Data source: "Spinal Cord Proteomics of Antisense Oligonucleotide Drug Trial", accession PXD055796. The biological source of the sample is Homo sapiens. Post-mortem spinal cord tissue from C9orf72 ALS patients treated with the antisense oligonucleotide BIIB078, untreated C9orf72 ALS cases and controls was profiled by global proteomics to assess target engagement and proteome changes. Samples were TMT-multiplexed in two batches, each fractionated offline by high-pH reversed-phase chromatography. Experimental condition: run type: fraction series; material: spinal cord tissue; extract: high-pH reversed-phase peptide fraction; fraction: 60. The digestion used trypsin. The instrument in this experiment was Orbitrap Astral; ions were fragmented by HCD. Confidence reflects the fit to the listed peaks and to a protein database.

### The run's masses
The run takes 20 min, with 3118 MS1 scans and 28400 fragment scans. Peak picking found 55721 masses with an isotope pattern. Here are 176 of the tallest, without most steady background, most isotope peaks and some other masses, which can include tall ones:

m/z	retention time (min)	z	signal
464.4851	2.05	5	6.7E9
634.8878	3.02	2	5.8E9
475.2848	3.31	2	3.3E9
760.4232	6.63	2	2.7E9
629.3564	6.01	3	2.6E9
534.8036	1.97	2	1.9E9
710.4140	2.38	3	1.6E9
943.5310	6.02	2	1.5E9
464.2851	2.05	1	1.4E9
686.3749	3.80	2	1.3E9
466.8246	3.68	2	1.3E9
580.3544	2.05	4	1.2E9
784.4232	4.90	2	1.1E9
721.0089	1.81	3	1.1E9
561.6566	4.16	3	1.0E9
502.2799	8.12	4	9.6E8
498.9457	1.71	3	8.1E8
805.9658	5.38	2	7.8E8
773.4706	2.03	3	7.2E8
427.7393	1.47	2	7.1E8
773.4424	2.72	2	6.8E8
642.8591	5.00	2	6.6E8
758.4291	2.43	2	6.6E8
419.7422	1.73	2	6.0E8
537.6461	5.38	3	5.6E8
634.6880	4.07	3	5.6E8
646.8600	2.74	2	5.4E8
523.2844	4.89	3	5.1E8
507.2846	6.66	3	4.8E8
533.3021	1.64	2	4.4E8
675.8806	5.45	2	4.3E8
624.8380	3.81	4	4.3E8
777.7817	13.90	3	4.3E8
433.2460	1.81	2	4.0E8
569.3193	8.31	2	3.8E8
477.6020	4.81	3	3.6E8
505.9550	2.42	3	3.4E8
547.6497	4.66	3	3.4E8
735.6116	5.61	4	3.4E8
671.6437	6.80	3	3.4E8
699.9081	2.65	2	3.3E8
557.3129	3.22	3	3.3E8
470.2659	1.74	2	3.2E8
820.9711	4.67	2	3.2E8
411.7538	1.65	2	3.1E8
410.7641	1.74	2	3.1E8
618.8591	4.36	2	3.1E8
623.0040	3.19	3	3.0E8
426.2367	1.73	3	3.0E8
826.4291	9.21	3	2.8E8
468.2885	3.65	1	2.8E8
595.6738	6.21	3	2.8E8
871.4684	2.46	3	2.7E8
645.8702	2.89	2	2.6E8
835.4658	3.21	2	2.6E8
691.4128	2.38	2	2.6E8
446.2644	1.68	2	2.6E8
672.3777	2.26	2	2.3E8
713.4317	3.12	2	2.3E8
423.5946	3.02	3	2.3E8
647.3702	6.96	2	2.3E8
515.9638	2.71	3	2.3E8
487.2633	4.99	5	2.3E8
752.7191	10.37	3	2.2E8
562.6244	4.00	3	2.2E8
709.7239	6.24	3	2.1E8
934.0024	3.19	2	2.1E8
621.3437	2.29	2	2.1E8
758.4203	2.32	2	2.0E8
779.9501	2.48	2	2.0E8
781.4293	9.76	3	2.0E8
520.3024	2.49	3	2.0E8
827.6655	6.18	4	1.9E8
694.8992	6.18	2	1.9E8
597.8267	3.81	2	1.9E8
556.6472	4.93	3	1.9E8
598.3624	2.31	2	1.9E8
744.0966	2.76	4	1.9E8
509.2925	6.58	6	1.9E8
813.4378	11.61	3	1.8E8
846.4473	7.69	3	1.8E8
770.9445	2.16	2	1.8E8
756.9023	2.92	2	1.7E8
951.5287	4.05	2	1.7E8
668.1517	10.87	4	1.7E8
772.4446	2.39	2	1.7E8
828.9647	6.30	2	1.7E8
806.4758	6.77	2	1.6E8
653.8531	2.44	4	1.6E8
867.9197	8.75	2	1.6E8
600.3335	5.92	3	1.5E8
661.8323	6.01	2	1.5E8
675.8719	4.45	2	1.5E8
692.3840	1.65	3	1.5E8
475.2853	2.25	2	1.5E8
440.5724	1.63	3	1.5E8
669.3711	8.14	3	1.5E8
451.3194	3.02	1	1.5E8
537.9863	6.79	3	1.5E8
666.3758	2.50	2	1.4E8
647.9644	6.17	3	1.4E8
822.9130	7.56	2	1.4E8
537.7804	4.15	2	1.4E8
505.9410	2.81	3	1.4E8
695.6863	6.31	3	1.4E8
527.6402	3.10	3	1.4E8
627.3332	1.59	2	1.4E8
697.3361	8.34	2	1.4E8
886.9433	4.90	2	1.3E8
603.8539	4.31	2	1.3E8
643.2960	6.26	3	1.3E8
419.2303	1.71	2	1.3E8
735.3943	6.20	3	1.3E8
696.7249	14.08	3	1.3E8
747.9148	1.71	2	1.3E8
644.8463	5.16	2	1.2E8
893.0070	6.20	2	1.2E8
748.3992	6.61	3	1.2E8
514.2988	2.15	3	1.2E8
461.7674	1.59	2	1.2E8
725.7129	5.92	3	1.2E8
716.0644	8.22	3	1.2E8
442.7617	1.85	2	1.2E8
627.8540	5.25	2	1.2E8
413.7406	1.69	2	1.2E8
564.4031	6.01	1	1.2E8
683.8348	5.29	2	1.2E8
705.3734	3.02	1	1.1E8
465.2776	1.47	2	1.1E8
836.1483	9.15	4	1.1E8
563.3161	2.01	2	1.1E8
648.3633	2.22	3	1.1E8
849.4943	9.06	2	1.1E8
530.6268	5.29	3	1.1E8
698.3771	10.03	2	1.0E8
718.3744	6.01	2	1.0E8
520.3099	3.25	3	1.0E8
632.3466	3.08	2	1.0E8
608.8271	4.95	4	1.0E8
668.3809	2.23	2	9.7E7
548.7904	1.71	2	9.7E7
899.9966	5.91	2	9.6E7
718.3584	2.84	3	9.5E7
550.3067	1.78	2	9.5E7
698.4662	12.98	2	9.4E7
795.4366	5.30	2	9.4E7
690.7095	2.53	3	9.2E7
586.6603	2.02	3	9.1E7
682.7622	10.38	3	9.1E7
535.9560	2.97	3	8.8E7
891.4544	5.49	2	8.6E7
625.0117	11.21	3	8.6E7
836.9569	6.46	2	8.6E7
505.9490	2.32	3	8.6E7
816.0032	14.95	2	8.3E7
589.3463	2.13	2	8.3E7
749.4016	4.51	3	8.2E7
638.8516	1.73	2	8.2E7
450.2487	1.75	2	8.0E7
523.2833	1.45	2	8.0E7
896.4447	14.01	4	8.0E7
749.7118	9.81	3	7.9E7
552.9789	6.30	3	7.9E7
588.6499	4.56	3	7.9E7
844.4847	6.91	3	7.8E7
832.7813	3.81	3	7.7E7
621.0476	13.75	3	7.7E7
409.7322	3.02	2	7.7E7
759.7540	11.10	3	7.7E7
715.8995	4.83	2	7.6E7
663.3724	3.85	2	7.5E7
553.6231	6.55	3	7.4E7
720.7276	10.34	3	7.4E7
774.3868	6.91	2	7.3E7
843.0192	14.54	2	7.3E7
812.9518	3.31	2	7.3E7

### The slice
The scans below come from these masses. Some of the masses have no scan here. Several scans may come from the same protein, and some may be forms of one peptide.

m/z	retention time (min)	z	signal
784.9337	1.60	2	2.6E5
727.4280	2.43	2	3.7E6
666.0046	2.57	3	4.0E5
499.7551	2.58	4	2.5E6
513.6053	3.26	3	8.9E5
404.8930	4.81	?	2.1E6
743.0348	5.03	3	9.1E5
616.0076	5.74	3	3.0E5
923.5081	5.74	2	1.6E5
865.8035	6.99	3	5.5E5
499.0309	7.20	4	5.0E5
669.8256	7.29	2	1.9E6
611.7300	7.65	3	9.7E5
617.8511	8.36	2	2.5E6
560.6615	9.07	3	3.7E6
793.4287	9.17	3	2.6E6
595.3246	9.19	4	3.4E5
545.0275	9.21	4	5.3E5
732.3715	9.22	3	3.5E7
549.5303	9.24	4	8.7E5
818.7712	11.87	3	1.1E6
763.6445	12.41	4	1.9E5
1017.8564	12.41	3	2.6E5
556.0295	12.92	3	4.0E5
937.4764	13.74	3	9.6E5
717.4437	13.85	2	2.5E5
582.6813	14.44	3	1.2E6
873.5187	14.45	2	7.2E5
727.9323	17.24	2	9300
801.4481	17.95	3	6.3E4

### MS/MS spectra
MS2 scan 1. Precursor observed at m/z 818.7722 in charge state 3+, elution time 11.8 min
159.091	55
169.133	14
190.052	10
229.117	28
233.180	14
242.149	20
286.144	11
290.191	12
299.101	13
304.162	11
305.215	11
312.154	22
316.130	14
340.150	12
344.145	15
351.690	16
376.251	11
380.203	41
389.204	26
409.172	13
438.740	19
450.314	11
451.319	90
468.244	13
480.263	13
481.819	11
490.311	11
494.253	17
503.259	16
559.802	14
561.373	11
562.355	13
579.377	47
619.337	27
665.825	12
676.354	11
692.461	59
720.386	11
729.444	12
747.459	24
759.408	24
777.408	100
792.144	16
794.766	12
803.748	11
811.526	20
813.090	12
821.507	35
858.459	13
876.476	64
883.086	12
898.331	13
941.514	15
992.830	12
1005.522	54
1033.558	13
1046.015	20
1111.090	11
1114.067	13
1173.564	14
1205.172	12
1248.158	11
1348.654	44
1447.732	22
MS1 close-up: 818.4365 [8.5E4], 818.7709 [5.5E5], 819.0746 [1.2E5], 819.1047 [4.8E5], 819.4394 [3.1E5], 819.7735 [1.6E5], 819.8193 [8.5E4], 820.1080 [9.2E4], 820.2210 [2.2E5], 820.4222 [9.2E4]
Suggested sequence: (tmtpro)-AENTGVELDDVWELQK(tmtpro)
Probability: 99%
Source protein: Spectrin alpha chain, erythrocytic 1 (SPTA1, P02549)
Fragment matches:
m/z 777.408: b5
m/z 451.319: y1
m/z 876.476: b6
m/z 692.461: y3
m/z 159.091: imm W
m/z 1005.522: b7
m/z 579.377: y2
m/z 1348.654: b10
m/z 821.507: y4
m/z 229.117: internal VE
m/z 619.337: b3
m/z 1447.732: b11
m/z 242.149: internal LQ
m/z 344.145: internal LDD
m/z 316.130: internal WE
m/z 858.459: b6-H2O
m/z 562.355: y2-NH3
m/z 813.090: p-NH3+++
m/z 290.191: y2++
m/z 720.386: b4
m/z 305.215: intact tag
m/z 376.251: b1

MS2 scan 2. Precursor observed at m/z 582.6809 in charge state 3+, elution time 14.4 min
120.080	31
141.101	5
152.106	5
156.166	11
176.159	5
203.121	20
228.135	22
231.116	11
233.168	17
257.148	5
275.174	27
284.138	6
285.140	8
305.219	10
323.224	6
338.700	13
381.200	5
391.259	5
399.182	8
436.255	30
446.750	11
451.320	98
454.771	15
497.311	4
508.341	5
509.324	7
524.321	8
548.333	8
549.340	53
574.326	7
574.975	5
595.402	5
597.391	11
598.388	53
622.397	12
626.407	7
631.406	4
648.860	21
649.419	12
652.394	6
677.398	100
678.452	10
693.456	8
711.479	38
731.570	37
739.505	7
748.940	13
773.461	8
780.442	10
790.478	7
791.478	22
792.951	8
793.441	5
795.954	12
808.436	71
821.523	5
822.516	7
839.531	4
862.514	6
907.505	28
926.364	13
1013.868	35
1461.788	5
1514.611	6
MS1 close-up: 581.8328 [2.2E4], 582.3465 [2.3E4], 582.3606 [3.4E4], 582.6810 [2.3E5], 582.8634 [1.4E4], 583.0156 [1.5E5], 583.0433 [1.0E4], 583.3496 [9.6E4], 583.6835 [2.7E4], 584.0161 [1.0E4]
Suggested sequence: (tmtpro)-MLQMVQLFK(tmtpro)
Probability: 99%
Source protein: SEC14 domain and spectrin repeat-containing protein 1 (SESTD1, Q86VW0)
Fragment matches:
m/z 677.398: b3
m/z 451.320: y1
m/z 808.436: b4
m/z 549.340: b2
m/z 598.388: y2
m/z 711.479: y3
m/z 120.080: imm F
m/z 436.255: b1
m/z 907.505: b5
m/z 228.135: internal VQ
m/z 203.121: internal MV-CO
m/z 231.116: internal MV
m/z 780.442: a4
m/z 821.523: y4-H2O
m/z 839.531: y4

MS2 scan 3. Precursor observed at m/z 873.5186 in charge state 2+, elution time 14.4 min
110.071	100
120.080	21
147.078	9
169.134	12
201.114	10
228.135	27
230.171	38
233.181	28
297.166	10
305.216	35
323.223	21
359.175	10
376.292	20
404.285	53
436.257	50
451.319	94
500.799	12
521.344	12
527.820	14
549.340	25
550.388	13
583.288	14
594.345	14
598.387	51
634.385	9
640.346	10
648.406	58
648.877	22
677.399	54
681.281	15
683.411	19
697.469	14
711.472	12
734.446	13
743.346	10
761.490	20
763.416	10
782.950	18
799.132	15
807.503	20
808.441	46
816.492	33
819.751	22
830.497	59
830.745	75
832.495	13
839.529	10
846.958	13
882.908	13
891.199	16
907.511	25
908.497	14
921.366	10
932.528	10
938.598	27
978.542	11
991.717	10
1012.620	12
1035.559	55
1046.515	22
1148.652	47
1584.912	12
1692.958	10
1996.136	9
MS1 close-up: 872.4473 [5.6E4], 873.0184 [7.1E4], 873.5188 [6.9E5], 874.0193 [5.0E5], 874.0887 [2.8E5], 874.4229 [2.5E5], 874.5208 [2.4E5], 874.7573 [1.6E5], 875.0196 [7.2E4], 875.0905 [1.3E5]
The same neutral mass as scan 2, at another charge and at about the same time. Shared peaks include that scan's b2, b3, b4, b5, y1, y2, y3 and y4.
Suggested sequence: (tmtpro)-MLQMVQLFK(tmtpro)
Probability: 99%
Source protein: SEC14 domain and spectrin repeat-containing protein 1 (SESTD1, Q86VW0)
Fragment matches:
m/z 451.319: y1
m/z 1035.559: b6
m/z 677.399: b3
m/z 598.387: y2
m/z 436.257: b1
m/z 1148.652: b7
m/z 808.441: b4
m/z 305.216: intact tag
m/z 938.598: y5
m/z 549.340: b2
m/z 907.511: b5
m/z 120.080: imm F
m/z 521.344: a2
m/z 711.472: y3
m/z 839.529: y4
m/z 359.175: internal QMV

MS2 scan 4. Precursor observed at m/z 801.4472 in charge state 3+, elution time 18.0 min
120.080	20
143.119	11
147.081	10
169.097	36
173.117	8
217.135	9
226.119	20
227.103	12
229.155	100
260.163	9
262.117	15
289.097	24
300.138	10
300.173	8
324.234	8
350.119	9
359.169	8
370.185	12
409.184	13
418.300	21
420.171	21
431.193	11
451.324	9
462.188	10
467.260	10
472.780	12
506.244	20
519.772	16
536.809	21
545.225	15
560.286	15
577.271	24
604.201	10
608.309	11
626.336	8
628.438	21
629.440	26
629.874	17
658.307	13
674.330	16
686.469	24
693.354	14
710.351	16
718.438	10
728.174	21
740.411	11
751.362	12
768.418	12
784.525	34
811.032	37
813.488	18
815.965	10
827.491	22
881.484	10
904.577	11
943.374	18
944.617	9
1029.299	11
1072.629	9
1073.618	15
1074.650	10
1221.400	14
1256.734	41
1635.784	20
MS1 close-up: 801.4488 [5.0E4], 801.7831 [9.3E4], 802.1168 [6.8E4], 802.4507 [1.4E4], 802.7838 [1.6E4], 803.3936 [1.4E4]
Suggested sequence: (tmtpro)-LPLGVC(cam)AGIAPFNFPAMIPL
Probability: 90%
Source protein: Methylmalonate-semialdehyde/malonate-semialdehyde dehydrogenase [acylating], mitochondrial (ALDH6A1, Q02252)
Fragment matches:
m/z 229.155: y2
m/z 1256.734: b10
m/z 784.525: b5
m/z 289.097: internal C(cam)AG
m/z 418.300: b1
m/z 628.438: b3
m/z 506.244: internal PFNF
m/z 120.080: imm F
m/z 674.330: internal PFNFPA
m/z 300.138: internal PAM
m/z 1072.629: b8

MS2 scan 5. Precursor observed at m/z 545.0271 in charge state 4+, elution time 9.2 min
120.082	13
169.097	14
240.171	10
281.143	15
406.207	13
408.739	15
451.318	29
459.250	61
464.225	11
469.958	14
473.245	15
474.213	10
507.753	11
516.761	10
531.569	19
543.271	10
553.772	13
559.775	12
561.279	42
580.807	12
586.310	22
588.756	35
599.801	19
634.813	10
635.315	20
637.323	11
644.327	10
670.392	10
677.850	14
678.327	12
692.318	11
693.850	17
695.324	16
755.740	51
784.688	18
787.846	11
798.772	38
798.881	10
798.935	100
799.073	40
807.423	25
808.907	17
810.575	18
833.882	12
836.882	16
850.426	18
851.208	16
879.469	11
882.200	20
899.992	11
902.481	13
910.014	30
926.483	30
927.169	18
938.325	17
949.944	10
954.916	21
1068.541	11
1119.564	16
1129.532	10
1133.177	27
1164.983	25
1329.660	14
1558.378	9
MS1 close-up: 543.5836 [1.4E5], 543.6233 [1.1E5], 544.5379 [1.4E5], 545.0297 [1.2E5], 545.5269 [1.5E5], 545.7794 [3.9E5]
Suggested sequence: (tmtpro)-EEDAT(-h2o)LSSPAVVMPTMGR
Probability: 30%
Could also be: (tmtpro)-EEDATLS(-h2o)SPAVVMPTMGR [5%]
Source protein: Methylmalonate-semialdehyde/malonate-semialdehyde dehydrogenase [acylating], mitochondrial (ALDH6A1, Q02252), if the peptide is right
Fragment matches, taking the likeliest candidate:
m/z 561.279: y5
m/z 1119.564: b8
m/z 281.143: y5++
m/z 678.327: b3
m/z 464.225: y4
m/z 692.318: y6
m/z 543.271: y5-H2O

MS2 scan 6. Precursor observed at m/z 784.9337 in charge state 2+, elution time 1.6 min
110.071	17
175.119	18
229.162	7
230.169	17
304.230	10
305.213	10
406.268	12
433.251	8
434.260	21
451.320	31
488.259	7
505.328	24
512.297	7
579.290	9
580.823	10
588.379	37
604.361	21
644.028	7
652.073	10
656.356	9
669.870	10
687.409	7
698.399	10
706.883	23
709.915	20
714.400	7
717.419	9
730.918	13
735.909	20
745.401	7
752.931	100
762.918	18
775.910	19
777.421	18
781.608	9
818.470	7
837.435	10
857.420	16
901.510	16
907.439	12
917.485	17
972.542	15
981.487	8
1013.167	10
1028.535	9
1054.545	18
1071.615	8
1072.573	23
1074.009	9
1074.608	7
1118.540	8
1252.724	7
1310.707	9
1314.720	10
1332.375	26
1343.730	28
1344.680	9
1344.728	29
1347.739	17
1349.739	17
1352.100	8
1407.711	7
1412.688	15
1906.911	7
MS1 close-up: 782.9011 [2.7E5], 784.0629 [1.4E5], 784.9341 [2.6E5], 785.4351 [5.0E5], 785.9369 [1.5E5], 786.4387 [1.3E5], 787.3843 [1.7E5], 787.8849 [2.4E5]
Suggested sequence: (tmtpro)-EVAM(ox)TEHK(tmtpro)
Probability: 99%
Source protein: Sodium/potassium-transporting ATPase subunit alpha-3 (ATP1A3, P13637)
Fragment matches:
m/z 752.931: p-CH4SO++
m/z 588.379: y2
m/z 451.320: y1
m/z 505.328: a2
m/z 604.361: b3
m/z 434.260: b1
m/z 1054.545: b7-CH4SO
m/z 110.071: imm H
m/z 917.485: b6-CH4SO
m/z 901.510: y5-CH4SO
m/z 972.542: y6-CH4SO
m/z 406.268: a1
m/z 305.213: intact tag
m/z 717.419: y3
m/z 1071.615: y7-CH4SO
m/z 981.487: b6
m/z 1118.540: b7
m/z 818.470: y4

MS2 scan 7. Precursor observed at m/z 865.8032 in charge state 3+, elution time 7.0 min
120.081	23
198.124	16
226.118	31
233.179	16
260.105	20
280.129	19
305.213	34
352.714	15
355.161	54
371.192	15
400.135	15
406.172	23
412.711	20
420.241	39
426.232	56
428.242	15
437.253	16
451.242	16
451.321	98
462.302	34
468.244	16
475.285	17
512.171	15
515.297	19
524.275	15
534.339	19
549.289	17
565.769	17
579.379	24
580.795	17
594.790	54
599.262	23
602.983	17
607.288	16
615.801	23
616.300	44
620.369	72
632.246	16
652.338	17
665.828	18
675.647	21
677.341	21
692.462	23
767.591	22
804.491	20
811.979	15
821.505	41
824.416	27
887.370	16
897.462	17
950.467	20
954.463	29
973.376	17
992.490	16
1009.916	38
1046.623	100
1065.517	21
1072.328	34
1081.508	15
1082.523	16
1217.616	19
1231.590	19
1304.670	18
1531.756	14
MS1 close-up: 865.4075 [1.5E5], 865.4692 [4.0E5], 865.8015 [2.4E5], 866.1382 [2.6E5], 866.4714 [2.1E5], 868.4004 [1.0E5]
Suggested sequence: (tmtpro)-RASPN(deam)SDDTVLSPQELQK(tmtpro) at M+1
Probability: 50%
Source protein: Armadillo repeat-containing X-linked protein 3 (ARMCX3, Q9UH62), if the peptide is right
Fragment matches:
m/z 1046.623: y6
m/z 451.321: y1
m/z 426.232: internal LSPQ
m/z 355.161: internal PQE
m/z 616.300: b9-H2O++
m/z 821.505: y4
m/z 305.213: intact tag
m/z 579.379: y2
m/z 692.462: y3
m/z 515.297: y6-NH3++
m/z 1231.590: b9-H2O
m/z 665.828: b10-H2O++
m/z 475.285: y5++
m/z 565.769: b8-H2O++
m/z 451.242: b6-NH3++
m/z 468.244: internal PQEL
m/z 371.192: internal QEL
m/z 1531.756: b12-NH3

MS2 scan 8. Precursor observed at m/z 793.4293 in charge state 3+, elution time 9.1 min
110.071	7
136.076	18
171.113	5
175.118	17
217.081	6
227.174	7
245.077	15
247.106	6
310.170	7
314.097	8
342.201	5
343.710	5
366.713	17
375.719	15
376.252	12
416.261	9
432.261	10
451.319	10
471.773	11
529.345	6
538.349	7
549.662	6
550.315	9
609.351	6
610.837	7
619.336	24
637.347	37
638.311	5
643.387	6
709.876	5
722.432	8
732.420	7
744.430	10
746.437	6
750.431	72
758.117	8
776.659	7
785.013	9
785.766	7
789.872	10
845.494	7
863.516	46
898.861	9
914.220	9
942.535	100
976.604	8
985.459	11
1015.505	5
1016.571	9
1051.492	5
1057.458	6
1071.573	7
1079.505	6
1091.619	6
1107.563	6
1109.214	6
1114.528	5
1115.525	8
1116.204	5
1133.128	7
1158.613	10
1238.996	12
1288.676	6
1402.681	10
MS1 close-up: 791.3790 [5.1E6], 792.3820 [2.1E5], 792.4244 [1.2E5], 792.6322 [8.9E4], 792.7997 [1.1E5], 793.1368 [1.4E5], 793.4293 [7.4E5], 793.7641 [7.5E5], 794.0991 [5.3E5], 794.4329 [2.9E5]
Suggested sequence: (tmtpro)-ASSSILIDESEPTTNIQIR
Probability: 99%
Source protein: NSFL1 cofactor p47 (NSFL1C, Q9UNZ2)
Fragment matches:
m/z 942.535: y8
m/z 750.431: b5
m/z 863.516: b6
m/z 637.347: b4
m/z 619.336: b4-H2O
m/z 175.118: y1
m/z 245.077: internal DE
m/z 376.252: b1
m/z 471.773: y8++
m/z 744.430: y6
m/z 1158.613: y10
m/z 1402.681: y12
m/z 416.261: y3
m/z 550.315: b3
m/z 976.604: b7
m/z 722.432: a5
m/z 732.420: b5-H2O
m/z 227.174: internal IL
m/z 1071.573: y9
m/z 529.345: y4
m/z 609.351: a4
m/z 643.387: y5
m/z 217.081: internal ES
m/z 1091.619: b8
m/z 342.201: internal LID

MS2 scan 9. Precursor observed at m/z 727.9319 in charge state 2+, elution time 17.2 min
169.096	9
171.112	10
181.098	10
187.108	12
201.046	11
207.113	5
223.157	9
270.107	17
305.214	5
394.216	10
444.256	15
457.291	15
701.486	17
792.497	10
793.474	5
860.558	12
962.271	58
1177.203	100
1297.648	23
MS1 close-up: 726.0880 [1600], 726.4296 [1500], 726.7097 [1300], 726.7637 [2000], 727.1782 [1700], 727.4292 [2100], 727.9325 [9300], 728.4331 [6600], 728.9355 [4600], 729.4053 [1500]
Suggested sequence: none found

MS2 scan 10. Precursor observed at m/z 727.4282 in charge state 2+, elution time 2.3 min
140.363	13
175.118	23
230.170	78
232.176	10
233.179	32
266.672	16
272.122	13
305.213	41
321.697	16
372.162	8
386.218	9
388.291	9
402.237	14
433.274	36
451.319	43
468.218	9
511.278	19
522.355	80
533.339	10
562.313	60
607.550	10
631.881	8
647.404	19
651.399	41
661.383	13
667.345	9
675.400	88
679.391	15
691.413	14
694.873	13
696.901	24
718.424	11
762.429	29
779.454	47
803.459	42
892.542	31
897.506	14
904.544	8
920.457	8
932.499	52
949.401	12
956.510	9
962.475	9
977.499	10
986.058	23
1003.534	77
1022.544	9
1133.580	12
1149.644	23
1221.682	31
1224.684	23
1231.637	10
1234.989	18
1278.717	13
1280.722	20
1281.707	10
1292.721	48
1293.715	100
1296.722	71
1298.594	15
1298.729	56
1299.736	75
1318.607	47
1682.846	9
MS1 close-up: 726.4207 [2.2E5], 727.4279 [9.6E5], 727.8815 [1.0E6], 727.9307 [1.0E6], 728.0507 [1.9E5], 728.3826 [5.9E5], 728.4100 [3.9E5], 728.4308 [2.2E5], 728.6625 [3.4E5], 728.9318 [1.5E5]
Suggested sequence: (tmtpro)-QELQEAK(tmtpro)
Probability: 99%
Source protein: Nuclear mitotic apparatus protein 1 (NUMA1, Q14980)
Fragment matches:
m/z 675.400: b3
m/z 522.355: y2
m/z 1003.534: b6
m/z 562.313: b2
m/z 932.499: b5
m/z 779.454: y4
m/z 451.319: y1
m/z 803.459: b4
m/z 305.213: intact tag
m/z 651.399: y3
m/z 433.274: b1
m/z 892.542: y5
m/z 762.429: y4-NH3
m/z 647.404: a3
m/z 718.424: p-H2O++

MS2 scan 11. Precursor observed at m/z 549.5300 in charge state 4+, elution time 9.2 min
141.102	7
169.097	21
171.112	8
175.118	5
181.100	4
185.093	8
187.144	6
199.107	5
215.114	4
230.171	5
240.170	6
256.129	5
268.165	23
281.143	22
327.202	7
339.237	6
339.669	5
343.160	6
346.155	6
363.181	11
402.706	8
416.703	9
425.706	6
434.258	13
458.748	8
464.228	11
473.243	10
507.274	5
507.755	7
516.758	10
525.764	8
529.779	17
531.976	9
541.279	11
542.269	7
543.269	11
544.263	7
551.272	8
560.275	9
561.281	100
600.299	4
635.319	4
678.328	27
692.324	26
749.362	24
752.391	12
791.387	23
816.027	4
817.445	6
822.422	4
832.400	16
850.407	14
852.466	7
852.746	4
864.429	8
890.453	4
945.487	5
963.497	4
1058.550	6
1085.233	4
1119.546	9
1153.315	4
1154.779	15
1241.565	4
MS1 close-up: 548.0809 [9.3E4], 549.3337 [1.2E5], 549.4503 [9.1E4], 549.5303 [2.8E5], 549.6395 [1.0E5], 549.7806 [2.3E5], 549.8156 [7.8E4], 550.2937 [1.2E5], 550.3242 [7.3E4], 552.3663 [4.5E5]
Suggested sequence: (tmtpro)-EEDATLSSPAVVMPTMGR
Probability: 99%
Source protein: Methylmalonate-semialdehyde/malonate-semialdehyde dehydrogenase [acylating], mitochondrial (ALDH6A1, Q02252)
Fragment matches:
m/z 561.281: y5
m/z 678.328: b3
m/z 692.324: y6
m/z 749.362: b4
m/z 268.165: internal PAV
m/z 791.387: y7
m/z 281.143: y5++
m/z 169.097: internal PA
m/z 529.779: y10++
m/z 832.400: b5-H2O
m/z 850.407: b5
m/z 434.258: b1
m/z 543.269: y5-H2O
m/z 363.181: y3
m/z 464.228: y4
m/z 1119.546: b8-H2O
m/z 171.112: internal AV
m/z 185.093: internal SP
m/z 141.102: internal PA-CO
m/z 544.263: y5-NH3
m/z 343.160: internal SSPA
m/z 346.155: y3-NH3
m/z 1058.550: y10
m/z 175.118: y1
m/z 199.107: internal PT
m/z 256.129: internal SPA
m/z 945.487: b6-H2O
m/z 890.453: y8
m/z 963.497: b6
m/z 215.114: y2-NH3

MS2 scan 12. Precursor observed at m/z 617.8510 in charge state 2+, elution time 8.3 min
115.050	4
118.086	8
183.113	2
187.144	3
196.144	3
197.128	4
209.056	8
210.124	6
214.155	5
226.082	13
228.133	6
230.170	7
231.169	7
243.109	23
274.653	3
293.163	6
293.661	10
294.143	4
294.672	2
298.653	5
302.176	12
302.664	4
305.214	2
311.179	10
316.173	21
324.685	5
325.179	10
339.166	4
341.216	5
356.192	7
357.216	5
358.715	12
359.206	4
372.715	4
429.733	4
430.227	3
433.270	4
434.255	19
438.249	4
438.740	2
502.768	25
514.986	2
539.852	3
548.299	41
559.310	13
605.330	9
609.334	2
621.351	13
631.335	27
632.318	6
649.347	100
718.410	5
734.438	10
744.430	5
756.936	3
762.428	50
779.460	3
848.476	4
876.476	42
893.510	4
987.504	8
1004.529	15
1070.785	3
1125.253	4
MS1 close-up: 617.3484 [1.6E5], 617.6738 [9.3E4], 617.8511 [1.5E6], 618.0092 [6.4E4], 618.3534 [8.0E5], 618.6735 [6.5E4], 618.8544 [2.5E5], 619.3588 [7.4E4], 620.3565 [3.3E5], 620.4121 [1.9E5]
Suggested sequence: (tmtpro)-ENTLNQLV
Probability: 99%
Source protein: Methylmalonate-semialdehyde/malonate-semialdehyde dehydrogenase [acylating], mitochondrial (ALDH6A1, Q02252)
Fragment matches:
m/z 649.347: b3
m/z 762.428: b4
m/z 876.476: b5
m/z 548.299: b2
m/z 631.335: b3-H2O
m/z 243.109: internal NQ
m/z 434.255: b1
m/z 1004.529: b6
m/z 621.351: a3
m/z 734.438: a4
m/z 118.086: y1
m/z 987.504: b6-NH3
m/z 231.169: y2
m/z 356.192: internal LNQ
m/z 632.318: b3-NH3
m/z 228.133: internal LN
m/z 341.216: y3-H2O
m/z 848.476: a5
m/z 609.334: p-NH3++
m/z 305.214: intact tag

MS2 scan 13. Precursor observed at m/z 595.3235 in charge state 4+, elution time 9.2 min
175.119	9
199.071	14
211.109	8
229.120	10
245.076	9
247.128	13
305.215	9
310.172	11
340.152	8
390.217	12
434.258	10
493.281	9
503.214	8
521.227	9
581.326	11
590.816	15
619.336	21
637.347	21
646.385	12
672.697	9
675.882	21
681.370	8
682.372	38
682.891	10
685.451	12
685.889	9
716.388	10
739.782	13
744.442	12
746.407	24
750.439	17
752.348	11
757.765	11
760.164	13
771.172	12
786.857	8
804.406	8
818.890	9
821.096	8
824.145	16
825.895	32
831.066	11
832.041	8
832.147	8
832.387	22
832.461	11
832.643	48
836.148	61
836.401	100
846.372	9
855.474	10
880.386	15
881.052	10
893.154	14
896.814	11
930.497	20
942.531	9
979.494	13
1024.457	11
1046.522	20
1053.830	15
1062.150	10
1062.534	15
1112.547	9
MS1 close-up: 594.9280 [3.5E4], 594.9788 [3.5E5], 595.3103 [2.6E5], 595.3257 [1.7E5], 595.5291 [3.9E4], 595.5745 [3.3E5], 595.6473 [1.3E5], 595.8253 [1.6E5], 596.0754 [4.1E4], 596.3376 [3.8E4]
The same neutral mass as scan 8, in a different charge state and at about the same time. Recurring here: scan 8's b4, b5, y1, y6 and y8.
Suggested sequence: (tmtpro)-ASSSILIDESEPTTNIQIR
Probability: 90%
Source protein: NSFL1 cofactor p47 (NSFL1C, Q9UNZ2)
Fragment matches:
m/z 619.336: b4-H2O
m/z 637.347: b4
m/z 750.439: b5
m/z 590.816: p-H2O++++
m/z 744.442: y6
m/z 305.215: intact tag
m/z 942.531: y8
m/z 175.119: y1

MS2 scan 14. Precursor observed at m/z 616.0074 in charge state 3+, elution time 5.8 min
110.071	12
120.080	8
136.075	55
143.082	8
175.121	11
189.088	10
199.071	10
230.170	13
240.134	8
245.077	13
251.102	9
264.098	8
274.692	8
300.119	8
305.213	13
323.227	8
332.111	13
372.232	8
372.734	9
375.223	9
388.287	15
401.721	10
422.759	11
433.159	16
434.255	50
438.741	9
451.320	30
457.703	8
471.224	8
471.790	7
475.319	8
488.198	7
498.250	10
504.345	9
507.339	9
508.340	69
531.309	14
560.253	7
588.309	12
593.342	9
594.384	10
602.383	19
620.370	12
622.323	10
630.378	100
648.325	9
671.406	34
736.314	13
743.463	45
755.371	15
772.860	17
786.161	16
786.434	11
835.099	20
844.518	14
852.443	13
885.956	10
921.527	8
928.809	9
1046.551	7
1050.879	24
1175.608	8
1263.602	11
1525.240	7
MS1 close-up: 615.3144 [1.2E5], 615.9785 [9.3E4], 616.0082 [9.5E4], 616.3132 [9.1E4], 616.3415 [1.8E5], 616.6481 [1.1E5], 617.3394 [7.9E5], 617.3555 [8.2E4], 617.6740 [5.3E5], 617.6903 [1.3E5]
Suggested sequence: (tmtpro)-EPVLTSEDYGK(tmtpro)
Probability: 99%
Source protein: Spectrin alpha chain, erythrocytic 1 (SPTA1, P02549)
Fragment matches:
m/z 630.378: b3
m/z 508.340: y2
m/z 136.075: imm Y
m/z 434.255: b1
m/z 743.463: b4
m/z 671.406: y3
m/z 451.320: y1
m/z 602.383: a3
m/z 433.159: internal TSED
m/z 531.309: b2
m/z 844.518: b5
m/z 332.111: internal SED
m/z 245.077: internal ED
m/z 305.213: intact tag
m/z 786.434: y4
m/z 189.088: internal TS
m/z 1175.608: b8

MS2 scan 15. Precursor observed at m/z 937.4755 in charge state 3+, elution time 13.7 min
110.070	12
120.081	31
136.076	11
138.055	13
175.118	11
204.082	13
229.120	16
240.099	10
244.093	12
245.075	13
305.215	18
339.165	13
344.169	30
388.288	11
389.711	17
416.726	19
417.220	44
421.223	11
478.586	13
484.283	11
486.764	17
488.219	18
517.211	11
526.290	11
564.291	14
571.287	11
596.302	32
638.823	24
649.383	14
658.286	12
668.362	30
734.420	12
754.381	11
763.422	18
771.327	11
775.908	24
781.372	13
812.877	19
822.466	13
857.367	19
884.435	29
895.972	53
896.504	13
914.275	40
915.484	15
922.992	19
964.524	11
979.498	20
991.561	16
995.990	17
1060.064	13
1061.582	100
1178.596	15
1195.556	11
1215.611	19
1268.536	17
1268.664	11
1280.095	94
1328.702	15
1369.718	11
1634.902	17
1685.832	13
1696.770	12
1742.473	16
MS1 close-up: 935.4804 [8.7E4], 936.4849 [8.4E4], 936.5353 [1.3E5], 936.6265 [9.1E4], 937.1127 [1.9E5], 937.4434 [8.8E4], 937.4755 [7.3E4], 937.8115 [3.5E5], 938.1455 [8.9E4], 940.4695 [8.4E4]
Suggested sequence: (tmtpro)-DFTSEQIDEILQN(deam)HTEIVFAR
Probability: 45%
Could also be: (tmtpro)-DFTSEQIDEILQ(deam)NHTEIVFAR [10%]
Source protein: Sodium/potassium-transporting ATPase subunit alpha-3 (ATP1A3, P13637), if the peptide is right
Fragment matches, taking the likeliest candidate:
m/z 120.081: imm F
m/z 668.362: b3
m/z 884.435: b5
m/z 1215.611: y10
m/z 305.215: intact tag
m/z 486.764: y8++
m/z 1328.702: y11
m/z 1685.832: y14
m/z 110.070: imm H
m/z 734.420: y6
m/z 175.118: y1

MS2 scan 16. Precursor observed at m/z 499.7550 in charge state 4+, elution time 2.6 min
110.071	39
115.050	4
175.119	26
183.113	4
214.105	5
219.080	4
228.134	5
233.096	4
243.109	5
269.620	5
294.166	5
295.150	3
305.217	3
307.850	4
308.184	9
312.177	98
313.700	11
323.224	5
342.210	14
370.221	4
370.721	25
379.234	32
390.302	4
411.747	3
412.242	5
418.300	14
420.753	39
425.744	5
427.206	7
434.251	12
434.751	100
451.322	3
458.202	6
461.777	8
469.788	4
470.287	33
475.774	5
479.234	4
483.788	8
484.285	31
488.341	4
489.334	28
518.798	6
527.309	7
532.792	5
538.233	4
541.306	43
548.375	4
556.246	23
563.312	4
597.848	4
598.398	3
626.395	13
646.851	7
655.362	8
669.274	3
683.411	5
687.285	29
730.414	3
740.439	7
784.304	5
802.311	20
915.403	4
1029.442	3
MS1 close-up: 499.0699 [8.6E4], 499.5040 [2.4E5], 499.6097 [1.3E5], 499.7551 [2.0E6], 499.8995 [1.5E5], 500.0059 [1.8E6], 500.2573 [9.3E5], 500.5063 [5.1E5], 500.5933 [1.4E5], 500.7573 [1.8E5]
Suggested sequence: (tmtpro)-LAHGGQVNLDMEDHR
Probability: 99%
Source protein: NSFL1 cofactor p47 (NSFL1C, Q9UNZ2)
Fragment matches:
m/z 434.751: b6++
m/z 312.177: y2
m/z 541.306: b8++
m/z 110.071: imm H
m/z 484.285: b7++
m/z 687.285: y5
m/z 489.334: b2
m/z 175.119: y1
m/z 370.721: b5++
m/z 556.246: y4
m/z 802.311: y6
m/z 342.210: b4++
m/z 418.300: b1
m/z 626.395: b3
m/z 313.700: b3++
m/z 655.362: b10++
m/z 427.206: y3
m/z 646.851: b10-NH3++
m/z 740.439: b5
m/z 458.202: y7++
m/z 294.166: y2-H2O
m/z 532.792: b8-NH3++
m/z 683.411: b4
m/z 269.620: y4-H2O++
m/z 425.744: b6-H2O++
m/z 243.109: internal GGQ
m/z 228.134: internal QV
m/z 475.774: b7-NH3++
m/z 784.304: y6-H2O
m/z 214.105: y3++
m/z 597.848: b9++
m/z 390.302: a1
m/z 538.233: y4-H2O
m/z 915.403: y7
m/z 115.050: internal GG
m/z 295.150: y2-NH3
m/z 669.274: y5-H2O
m/z 1029.442: y8
m/z 598.398: a3

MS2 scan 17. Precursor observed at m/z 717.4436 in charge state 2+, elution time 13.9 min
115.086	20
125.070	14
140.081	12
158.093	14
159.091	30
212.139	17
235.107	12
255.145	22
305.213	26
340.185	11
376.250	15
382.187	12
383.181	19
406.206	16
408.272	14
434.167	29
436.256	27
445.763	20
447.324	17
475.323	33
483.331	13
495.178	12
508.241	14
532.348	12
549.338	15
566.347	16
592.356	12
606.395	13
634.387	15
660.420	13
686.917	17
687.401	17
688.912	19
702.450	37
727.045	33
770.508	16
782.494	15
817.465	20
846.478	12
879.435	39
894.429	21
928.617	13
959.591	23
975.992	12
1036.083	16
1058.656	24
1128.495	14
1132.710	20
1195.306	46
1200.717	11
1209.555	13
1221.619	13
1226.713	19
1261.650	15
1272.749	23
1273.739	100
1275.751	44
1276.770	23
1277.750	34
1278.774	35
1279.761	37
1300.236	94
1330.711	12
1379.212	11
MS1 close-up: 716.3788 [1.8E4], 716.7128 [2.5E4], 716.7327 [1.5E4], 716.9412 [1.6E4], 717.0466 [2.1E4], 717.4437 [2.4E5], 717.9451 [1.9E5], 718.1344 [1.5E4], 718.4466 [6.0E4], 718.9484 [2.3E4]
Suggested sequence: (tmtpro)-AVLNLLFSPR
Probability: 90%
Source protein: Tyrosine 3-monooxygenase (TH, P07101)
Fragment matches:
m/z 702.450: b4
m/z 475.323: b2
m/z 1058.656: y9
m/z 255.145: y2-NH3
m/z 447.324: a2
m/z 376.250: b1
m/z 158.093: y1-NH3
m/z 928.617: b6
m/z 846.478: y7

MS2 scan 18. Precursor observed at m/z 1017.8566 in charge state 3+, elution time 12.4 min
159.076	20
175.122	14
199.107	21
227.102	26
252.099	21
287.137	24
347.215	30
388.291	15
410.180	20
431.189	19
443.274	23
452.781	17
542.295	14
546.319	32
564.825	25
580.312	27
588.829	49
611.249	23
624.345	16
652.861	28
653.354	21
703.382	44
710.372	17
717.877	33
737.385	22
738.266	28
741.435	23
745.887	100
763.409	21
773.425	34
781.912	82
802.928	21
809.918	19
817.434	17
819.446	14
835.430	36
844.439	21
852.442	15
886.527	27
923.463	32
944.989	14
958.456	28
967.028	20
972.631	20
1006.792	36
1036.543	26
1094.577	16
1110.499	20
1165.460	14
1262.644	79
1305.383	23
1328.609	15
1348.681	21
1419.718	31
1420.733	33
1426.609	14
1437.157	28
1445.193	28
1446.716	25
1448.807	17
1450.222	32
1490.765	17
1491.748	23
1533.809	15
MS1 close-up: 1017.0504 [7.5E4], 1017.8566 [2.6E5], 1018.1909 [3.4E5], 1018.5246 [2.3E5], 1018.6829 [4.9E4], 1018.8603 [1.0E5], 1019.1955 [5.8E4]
Suggested sequence: (tmtpro)-RLSLESEGAGEGAAASPELSALEEAFR
Probability: 90%
Source protein: Tubulin polymerization-promoting protein (TPPP, O94811)
Fragment matches:
m/z 745.887: b12++
m/z 588.829: b8++
m/z 835.430: y7
m/z 1420.733: y13 isotope
m/z 1419.718: y13
m/z 958.456: y20-NH3++
m/z 652.861: b10++
m/z 580.312: b8-NH3++
m/z 886.527: b5-NH3
m/z 443.274: b5-H2O++
m/z 737.385: b12-NH3++
m/z 1348.681: y12
m/z 809.918: y16++
m/z 1490.765: b12
m/z 817.434: y7-H2O
m/z 710.372: y13++
m/z 624.345: b9++
m/z 852.442: b15++
m/z 175.122: y1

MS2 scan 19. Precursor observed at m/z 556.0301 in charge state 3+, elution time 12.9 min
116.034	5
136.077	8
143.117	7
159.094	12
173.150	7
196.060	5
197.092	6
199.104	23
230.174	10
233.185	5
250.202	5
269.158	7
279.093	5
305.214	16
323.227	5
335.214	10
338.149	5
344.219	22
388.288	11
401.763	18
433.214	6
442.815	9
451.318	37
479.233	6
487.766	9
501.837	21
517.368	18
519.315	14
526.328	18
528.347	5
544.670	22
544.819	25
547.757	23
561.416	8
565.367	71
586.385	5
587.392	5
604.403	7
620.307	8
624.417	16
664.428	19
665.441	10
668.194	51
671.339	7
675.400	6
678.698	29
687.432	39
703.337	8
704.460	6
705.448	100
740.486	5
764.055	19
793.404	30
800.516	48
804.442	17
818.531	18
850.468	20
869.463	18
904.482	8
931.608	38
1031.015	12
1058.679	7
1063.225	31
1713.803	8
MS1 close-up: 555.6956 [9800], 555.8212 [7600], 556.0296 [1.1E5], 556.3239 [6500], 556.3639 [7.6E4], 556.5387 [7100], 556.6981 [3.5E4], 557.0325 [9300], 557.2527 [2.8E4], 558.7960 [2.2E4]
Suggested sequence: (tmtpro)-VLSTLLAVNK(tmtpro)
Probability: 99%
Source protein: Rho guanine nucleotide exchange factor 6 (ARHGEF6, Q15052)
Fragment matches:
m/z 705.448: b4
m/z 565.367: y2
m/z 800.516: b5-H2O
m/z 687.432: b4-H2O
m/z 931.608: b6
m/z 451.318: y1
m/z 664.428: y3
m/z 517.368: b2
m/z 818.531: b5
m/z 305.214: intact tag
m/z 604.403: b3
m/z 586.385: b3-H2O

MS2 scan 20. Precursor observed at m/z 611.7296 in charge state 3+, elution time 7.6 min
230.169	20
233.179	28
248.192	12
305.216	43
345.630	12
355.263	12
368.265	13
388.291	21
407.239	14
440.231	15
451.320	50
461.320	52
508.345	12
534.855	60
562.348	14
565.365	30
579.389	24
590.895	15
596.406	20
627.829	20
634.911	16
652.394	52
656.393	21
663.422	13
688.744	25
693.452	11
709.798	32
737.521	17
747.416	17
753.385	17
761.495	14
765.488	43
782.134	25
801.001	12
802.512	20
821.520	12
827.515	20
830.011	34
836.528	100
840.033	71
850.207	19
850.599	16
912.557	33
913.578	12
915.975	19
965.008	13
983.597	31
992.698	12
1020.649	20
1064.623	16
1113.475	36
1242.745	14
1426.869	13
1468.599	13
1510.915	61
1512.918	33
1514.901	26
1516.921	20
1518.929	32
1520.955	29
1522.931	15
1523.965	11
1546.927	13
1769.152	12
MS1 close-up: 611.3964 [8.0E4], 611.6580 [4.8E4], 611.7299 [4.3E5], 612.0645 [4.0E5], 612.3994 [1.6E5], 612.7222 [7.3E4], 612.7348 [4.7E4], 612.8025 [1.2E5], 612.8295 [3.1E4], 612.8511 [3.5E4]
Suggested sequence: (tmtpro)-K(tmtpro)LAFLSGGK(tmtpro)
Probability: 99%
Source protein: SEC14 domain and spectrin repeat-containing protein 1 (SESTD1, Q86VW0)
Fragment matches:
m/z 534.855: b4++
m/z 461.320: b3++
m/z 652.394: y4
m/z 451.320: y1
m/z 305.216: intact tag
m/z 765.488: y5
m/z 912.557: y6
m/z 983.597: y7
m/z 565.365: y3
m/z 737.521: b1
m/z 850.599: b2
m/z 634.911: b6++
m/z 663.422: b7++
m/z 508.345: y2

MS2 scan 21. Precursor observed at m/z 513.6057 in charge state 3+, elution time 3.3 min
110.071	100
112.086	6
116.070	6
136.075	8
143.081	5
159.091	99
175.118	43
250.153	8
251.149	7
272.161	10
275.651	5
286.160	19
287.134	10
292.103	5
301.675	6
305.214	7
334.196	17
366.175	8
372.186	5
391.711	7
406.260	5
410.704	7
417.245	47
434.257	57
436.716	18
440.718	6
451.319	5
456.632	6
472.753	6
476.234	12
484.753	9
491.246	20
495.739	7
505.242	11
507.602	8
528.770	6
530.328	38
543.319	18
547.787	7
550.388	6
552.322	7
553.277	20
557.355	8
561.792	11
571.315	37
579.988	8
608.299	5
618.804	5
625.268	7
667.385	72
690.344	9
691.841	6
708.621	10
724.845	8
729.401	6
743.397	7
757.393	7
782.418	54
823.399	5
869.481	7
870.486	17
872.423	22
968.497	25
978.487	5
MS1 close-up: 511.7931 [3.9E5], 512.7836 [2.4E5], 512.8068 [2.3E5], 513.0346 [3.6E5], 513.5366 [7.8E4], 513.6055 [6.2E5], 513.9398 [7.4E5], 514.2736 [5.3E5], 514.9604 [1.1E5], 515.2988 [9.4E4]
Suggested sequence: (tmtpro)-EHWDHLLER
Probability: 99%
Source protein: Spectrin alpha chain, erythrocytic 1 (SPTA1, P02549)
Fragment matches:
m/z 110.071: imm H
m/z 159.091: imm W
m/z 667.385: y5
m/z 434.257: b1
m/z 782.418: y6
m/z 417.245: y3
m/z 175.118: y1
m/z 530.328: y4
m/z 571.315: b2
m/z 968.497: y7
m/z 872.423: b4
m/z 553.277: y8++
m/z 286.160: b2++
m/z 543.319: a2
m/z 436.716: b4++
m/z 334.196: y5++
m/z 476.234: y7-NH3++
m/z 505.242: b5++
m/z 561.792: b6++
m/z 287.134: y2-NH3
m/z 484.753: y7++
m/z 366.175: internal DHL
m/z 507.602: p-H2O+++
m/z 757.393: b3
m/z 391.711: y6++
m/z 251.149: internal HL
m/z 305.214: intact tag
m/z 729.401: a3
m/z 112.086: imm R-NH3
m/z 406.260: a1

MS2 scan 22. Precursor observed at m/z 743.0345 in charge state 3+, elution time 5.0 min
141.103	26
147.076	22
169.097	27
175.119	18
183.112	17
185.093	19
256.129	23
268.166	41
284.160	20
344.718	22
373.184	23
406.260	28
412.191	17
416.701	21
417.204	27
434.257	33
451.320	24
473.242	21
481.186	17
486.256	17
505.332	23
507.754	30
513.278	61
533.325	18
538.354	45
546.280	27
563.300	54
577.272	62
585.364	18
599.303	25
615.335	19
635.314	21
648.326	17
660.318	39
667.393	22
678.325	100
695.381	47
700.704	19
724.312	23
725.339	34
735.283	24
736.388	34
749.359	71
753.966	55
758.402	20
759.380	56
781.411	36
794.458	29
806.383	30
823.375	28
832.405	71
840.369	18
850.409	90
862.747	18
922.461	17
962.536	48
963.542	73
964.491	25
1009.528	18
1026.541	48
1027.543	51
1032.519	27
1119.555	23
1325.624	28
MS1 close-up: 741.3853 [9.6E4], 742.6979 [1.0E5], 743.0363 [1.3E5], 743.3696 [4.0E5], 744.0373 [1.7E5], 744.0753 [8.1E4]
Relative to scan 11, the neutral mass is about 31.99 Da heavier. Recurring here: scan 11's b1, b3, b4, b5 and y1. Shifted by that mass: that scan's y6 to 724.312, y7 to 823.375, y8 to 922.461.
Suggested sequence: (tmtpro)-EEDATLSSPAVVM(ox)PTM(ox)GR
Probability: 99%
Source protein: Methylmalonate-semialdehyde/malonate-semialdehyde dehydrogenase [acylating], mitochondrial (ALDH6A1, Q02252)
Fragment matches:
m/z 678.325: b3
m/z 850.409: b5
m/z 832.405: b5-H2O
m/z 749.359: b4
m/z 577.272: y5
m/z 513.278: y5-CH4SO
m/z 759.380: y7-CH4SO
m/z 563.300: b2
m/z 1027.543: y10-CH4SO isotope
m/z 1026.541: y10-CH4SO
m/z 268.166: internal PAV
m/z 660.318: b3-H2O
m/z 434.257: b1
m/z 823.375: y7
m/z 406.260: a1
m/z 1032.519: b7-H2O
m/z 724.312: y6
m/z 1119.555: b8-H2O
m/z 256.129: internal SPA
m/z 175.119: y1
m/z 922.461: y8
m/z 412.191: y7++

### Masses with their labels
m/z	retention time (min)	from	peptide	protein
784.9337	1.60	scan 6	(tmtpro)-EVAM(ox)TEHK(tmtpro)	ATP1A3
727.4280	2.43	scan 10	(tmtpro)-QELQEAK(tmtpro)	NUMA1
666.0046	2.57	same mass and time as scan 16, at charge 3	(tmtpro)-LAHGGQVNLDMEDHR	NSFL1C
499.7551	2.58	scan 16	(tmtpro)-LAHGGQVNLDMEDHR	NSFL1C
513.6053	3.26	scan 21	(tmtpro)-EHWDHLLER	SPTA1
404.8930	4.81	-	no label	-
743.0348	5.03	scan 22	(tmtpro)-EEDATLSSPAVVM(ox)PTM(ox)GR	ALDH6A1
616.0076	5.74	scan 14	(tmtpro)-EPVLTSEDYGK(tmtpro)	SPTA1
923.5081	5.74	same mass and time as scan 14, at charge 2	(tmtpro)-EPVLTSEDYGK(tmtpro)	SPTA1
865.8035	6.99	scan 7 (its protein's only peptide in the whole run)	(tmtpro)-RASPN(deam)SDDTVLSPQELQK(tmtpro) at M+1 (only a guess)	ARMCX3, if the peptide is right (rests on one peptide)
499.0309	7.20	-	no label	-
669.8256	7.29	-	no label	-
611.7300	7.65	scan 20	(tmtpro)-K(tmtpro)LAFLSGGK(tmtpro)	SESTD1
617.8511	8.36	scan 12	(tmtpro)-ENTLNQLV	ALDH6A1
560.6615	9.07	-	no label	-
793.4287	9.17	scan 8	(tmtpro)-ASSSILIDESEPTTNIQIR	NSFL1C
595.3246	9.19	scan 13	(tmtpro)-ASSSILIDESEPTTNIQIR	NSFL1C
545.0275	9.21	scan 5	(tmtpro)-EEDAT(-h2o)LSSPAVVMPTMGR (only a guess)	ALDH6A1, if the peptide is right
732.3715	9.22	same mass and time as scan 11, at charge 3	(tmtpro)-EEDATLSSPAVVMPTMGR	ALDH6A1
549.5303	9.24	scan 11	(tmtpro)-EEDATLSSPAVVMPTMGR	ALDH6A1
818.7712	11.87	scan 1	(tmtpro)-AENTGVELDDVWELQK(tmtpro)	SPTA1
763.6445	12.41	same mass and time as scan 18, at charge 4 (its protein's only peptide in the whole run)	(tmtpro)-RLSLESEGAGEGAAASPELSALEEAFR	TPPP (rests on one peptide)
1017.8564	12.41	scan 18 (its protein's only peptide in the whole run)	(tmtpro)-RLSLESEGAGEGAAASPELSALEEAFR	TPPP (rests on one peptide)
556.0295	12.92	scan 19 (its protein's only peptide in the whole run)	(tmtpro)-VLSTLLAVNK(tmtpro)	ARHGEF6 (rests on one peptide)
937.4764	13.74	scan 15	(tmtpro)-DFTSEQIDEILQN(deam)HTEIVFAR (only a guess)	ATP1A3, if the peptide is right
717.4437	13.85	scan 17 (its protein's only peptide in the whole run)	(tmtpro)-AVLNLLFSPR	TH (rests on one peptide)
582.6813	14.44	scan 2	(tmtpro)-MLQMVQLFK(tmtpro)	SESTD1
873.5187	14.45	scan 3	(tmtpro)-MLQMVQLFK(tmtpro)	SESTD1
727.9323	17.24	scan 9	no label	-
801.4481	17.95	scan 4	(tmtpro)-LPLGVC(cam)AGIAPFNFPAMIPL	ALDH6A1

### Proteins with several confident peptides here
- Scans 1, 14 and 21: 3 peptides of Spectrin alpha chain, erythrocytic 1 (SPTA1, P02549). These scans cover residues 284-294, 1103-1118 and 1587-1595 of its 2419 residues.
- Scans 2, 3 and 20: 2 peptides of SEC14 domain and spectrin repeat-containing protein 1 (SESTD1, Q86VW0). These scans cover residues 13-21 and 493-501 of its 696 residues.
- Scans 4, 11, 12 and 22: 3 peptides of Methylmalonate-semialdehyde/malonate-semialdehyde dehydrogenase [acylating], mitochondrial (ALDH6A1, Q02252). These scans cover residues 174-193, 299-306 and 518-535 of its 535 residues. Scan 5 may belong here too.
- Scans 8, 13 and 16: 2 peptides of NSFL1 cofactor p47 (NSFL1C, Q9UNZ2). These scans cover residues 225-239 and 283-301 of its 370 residues.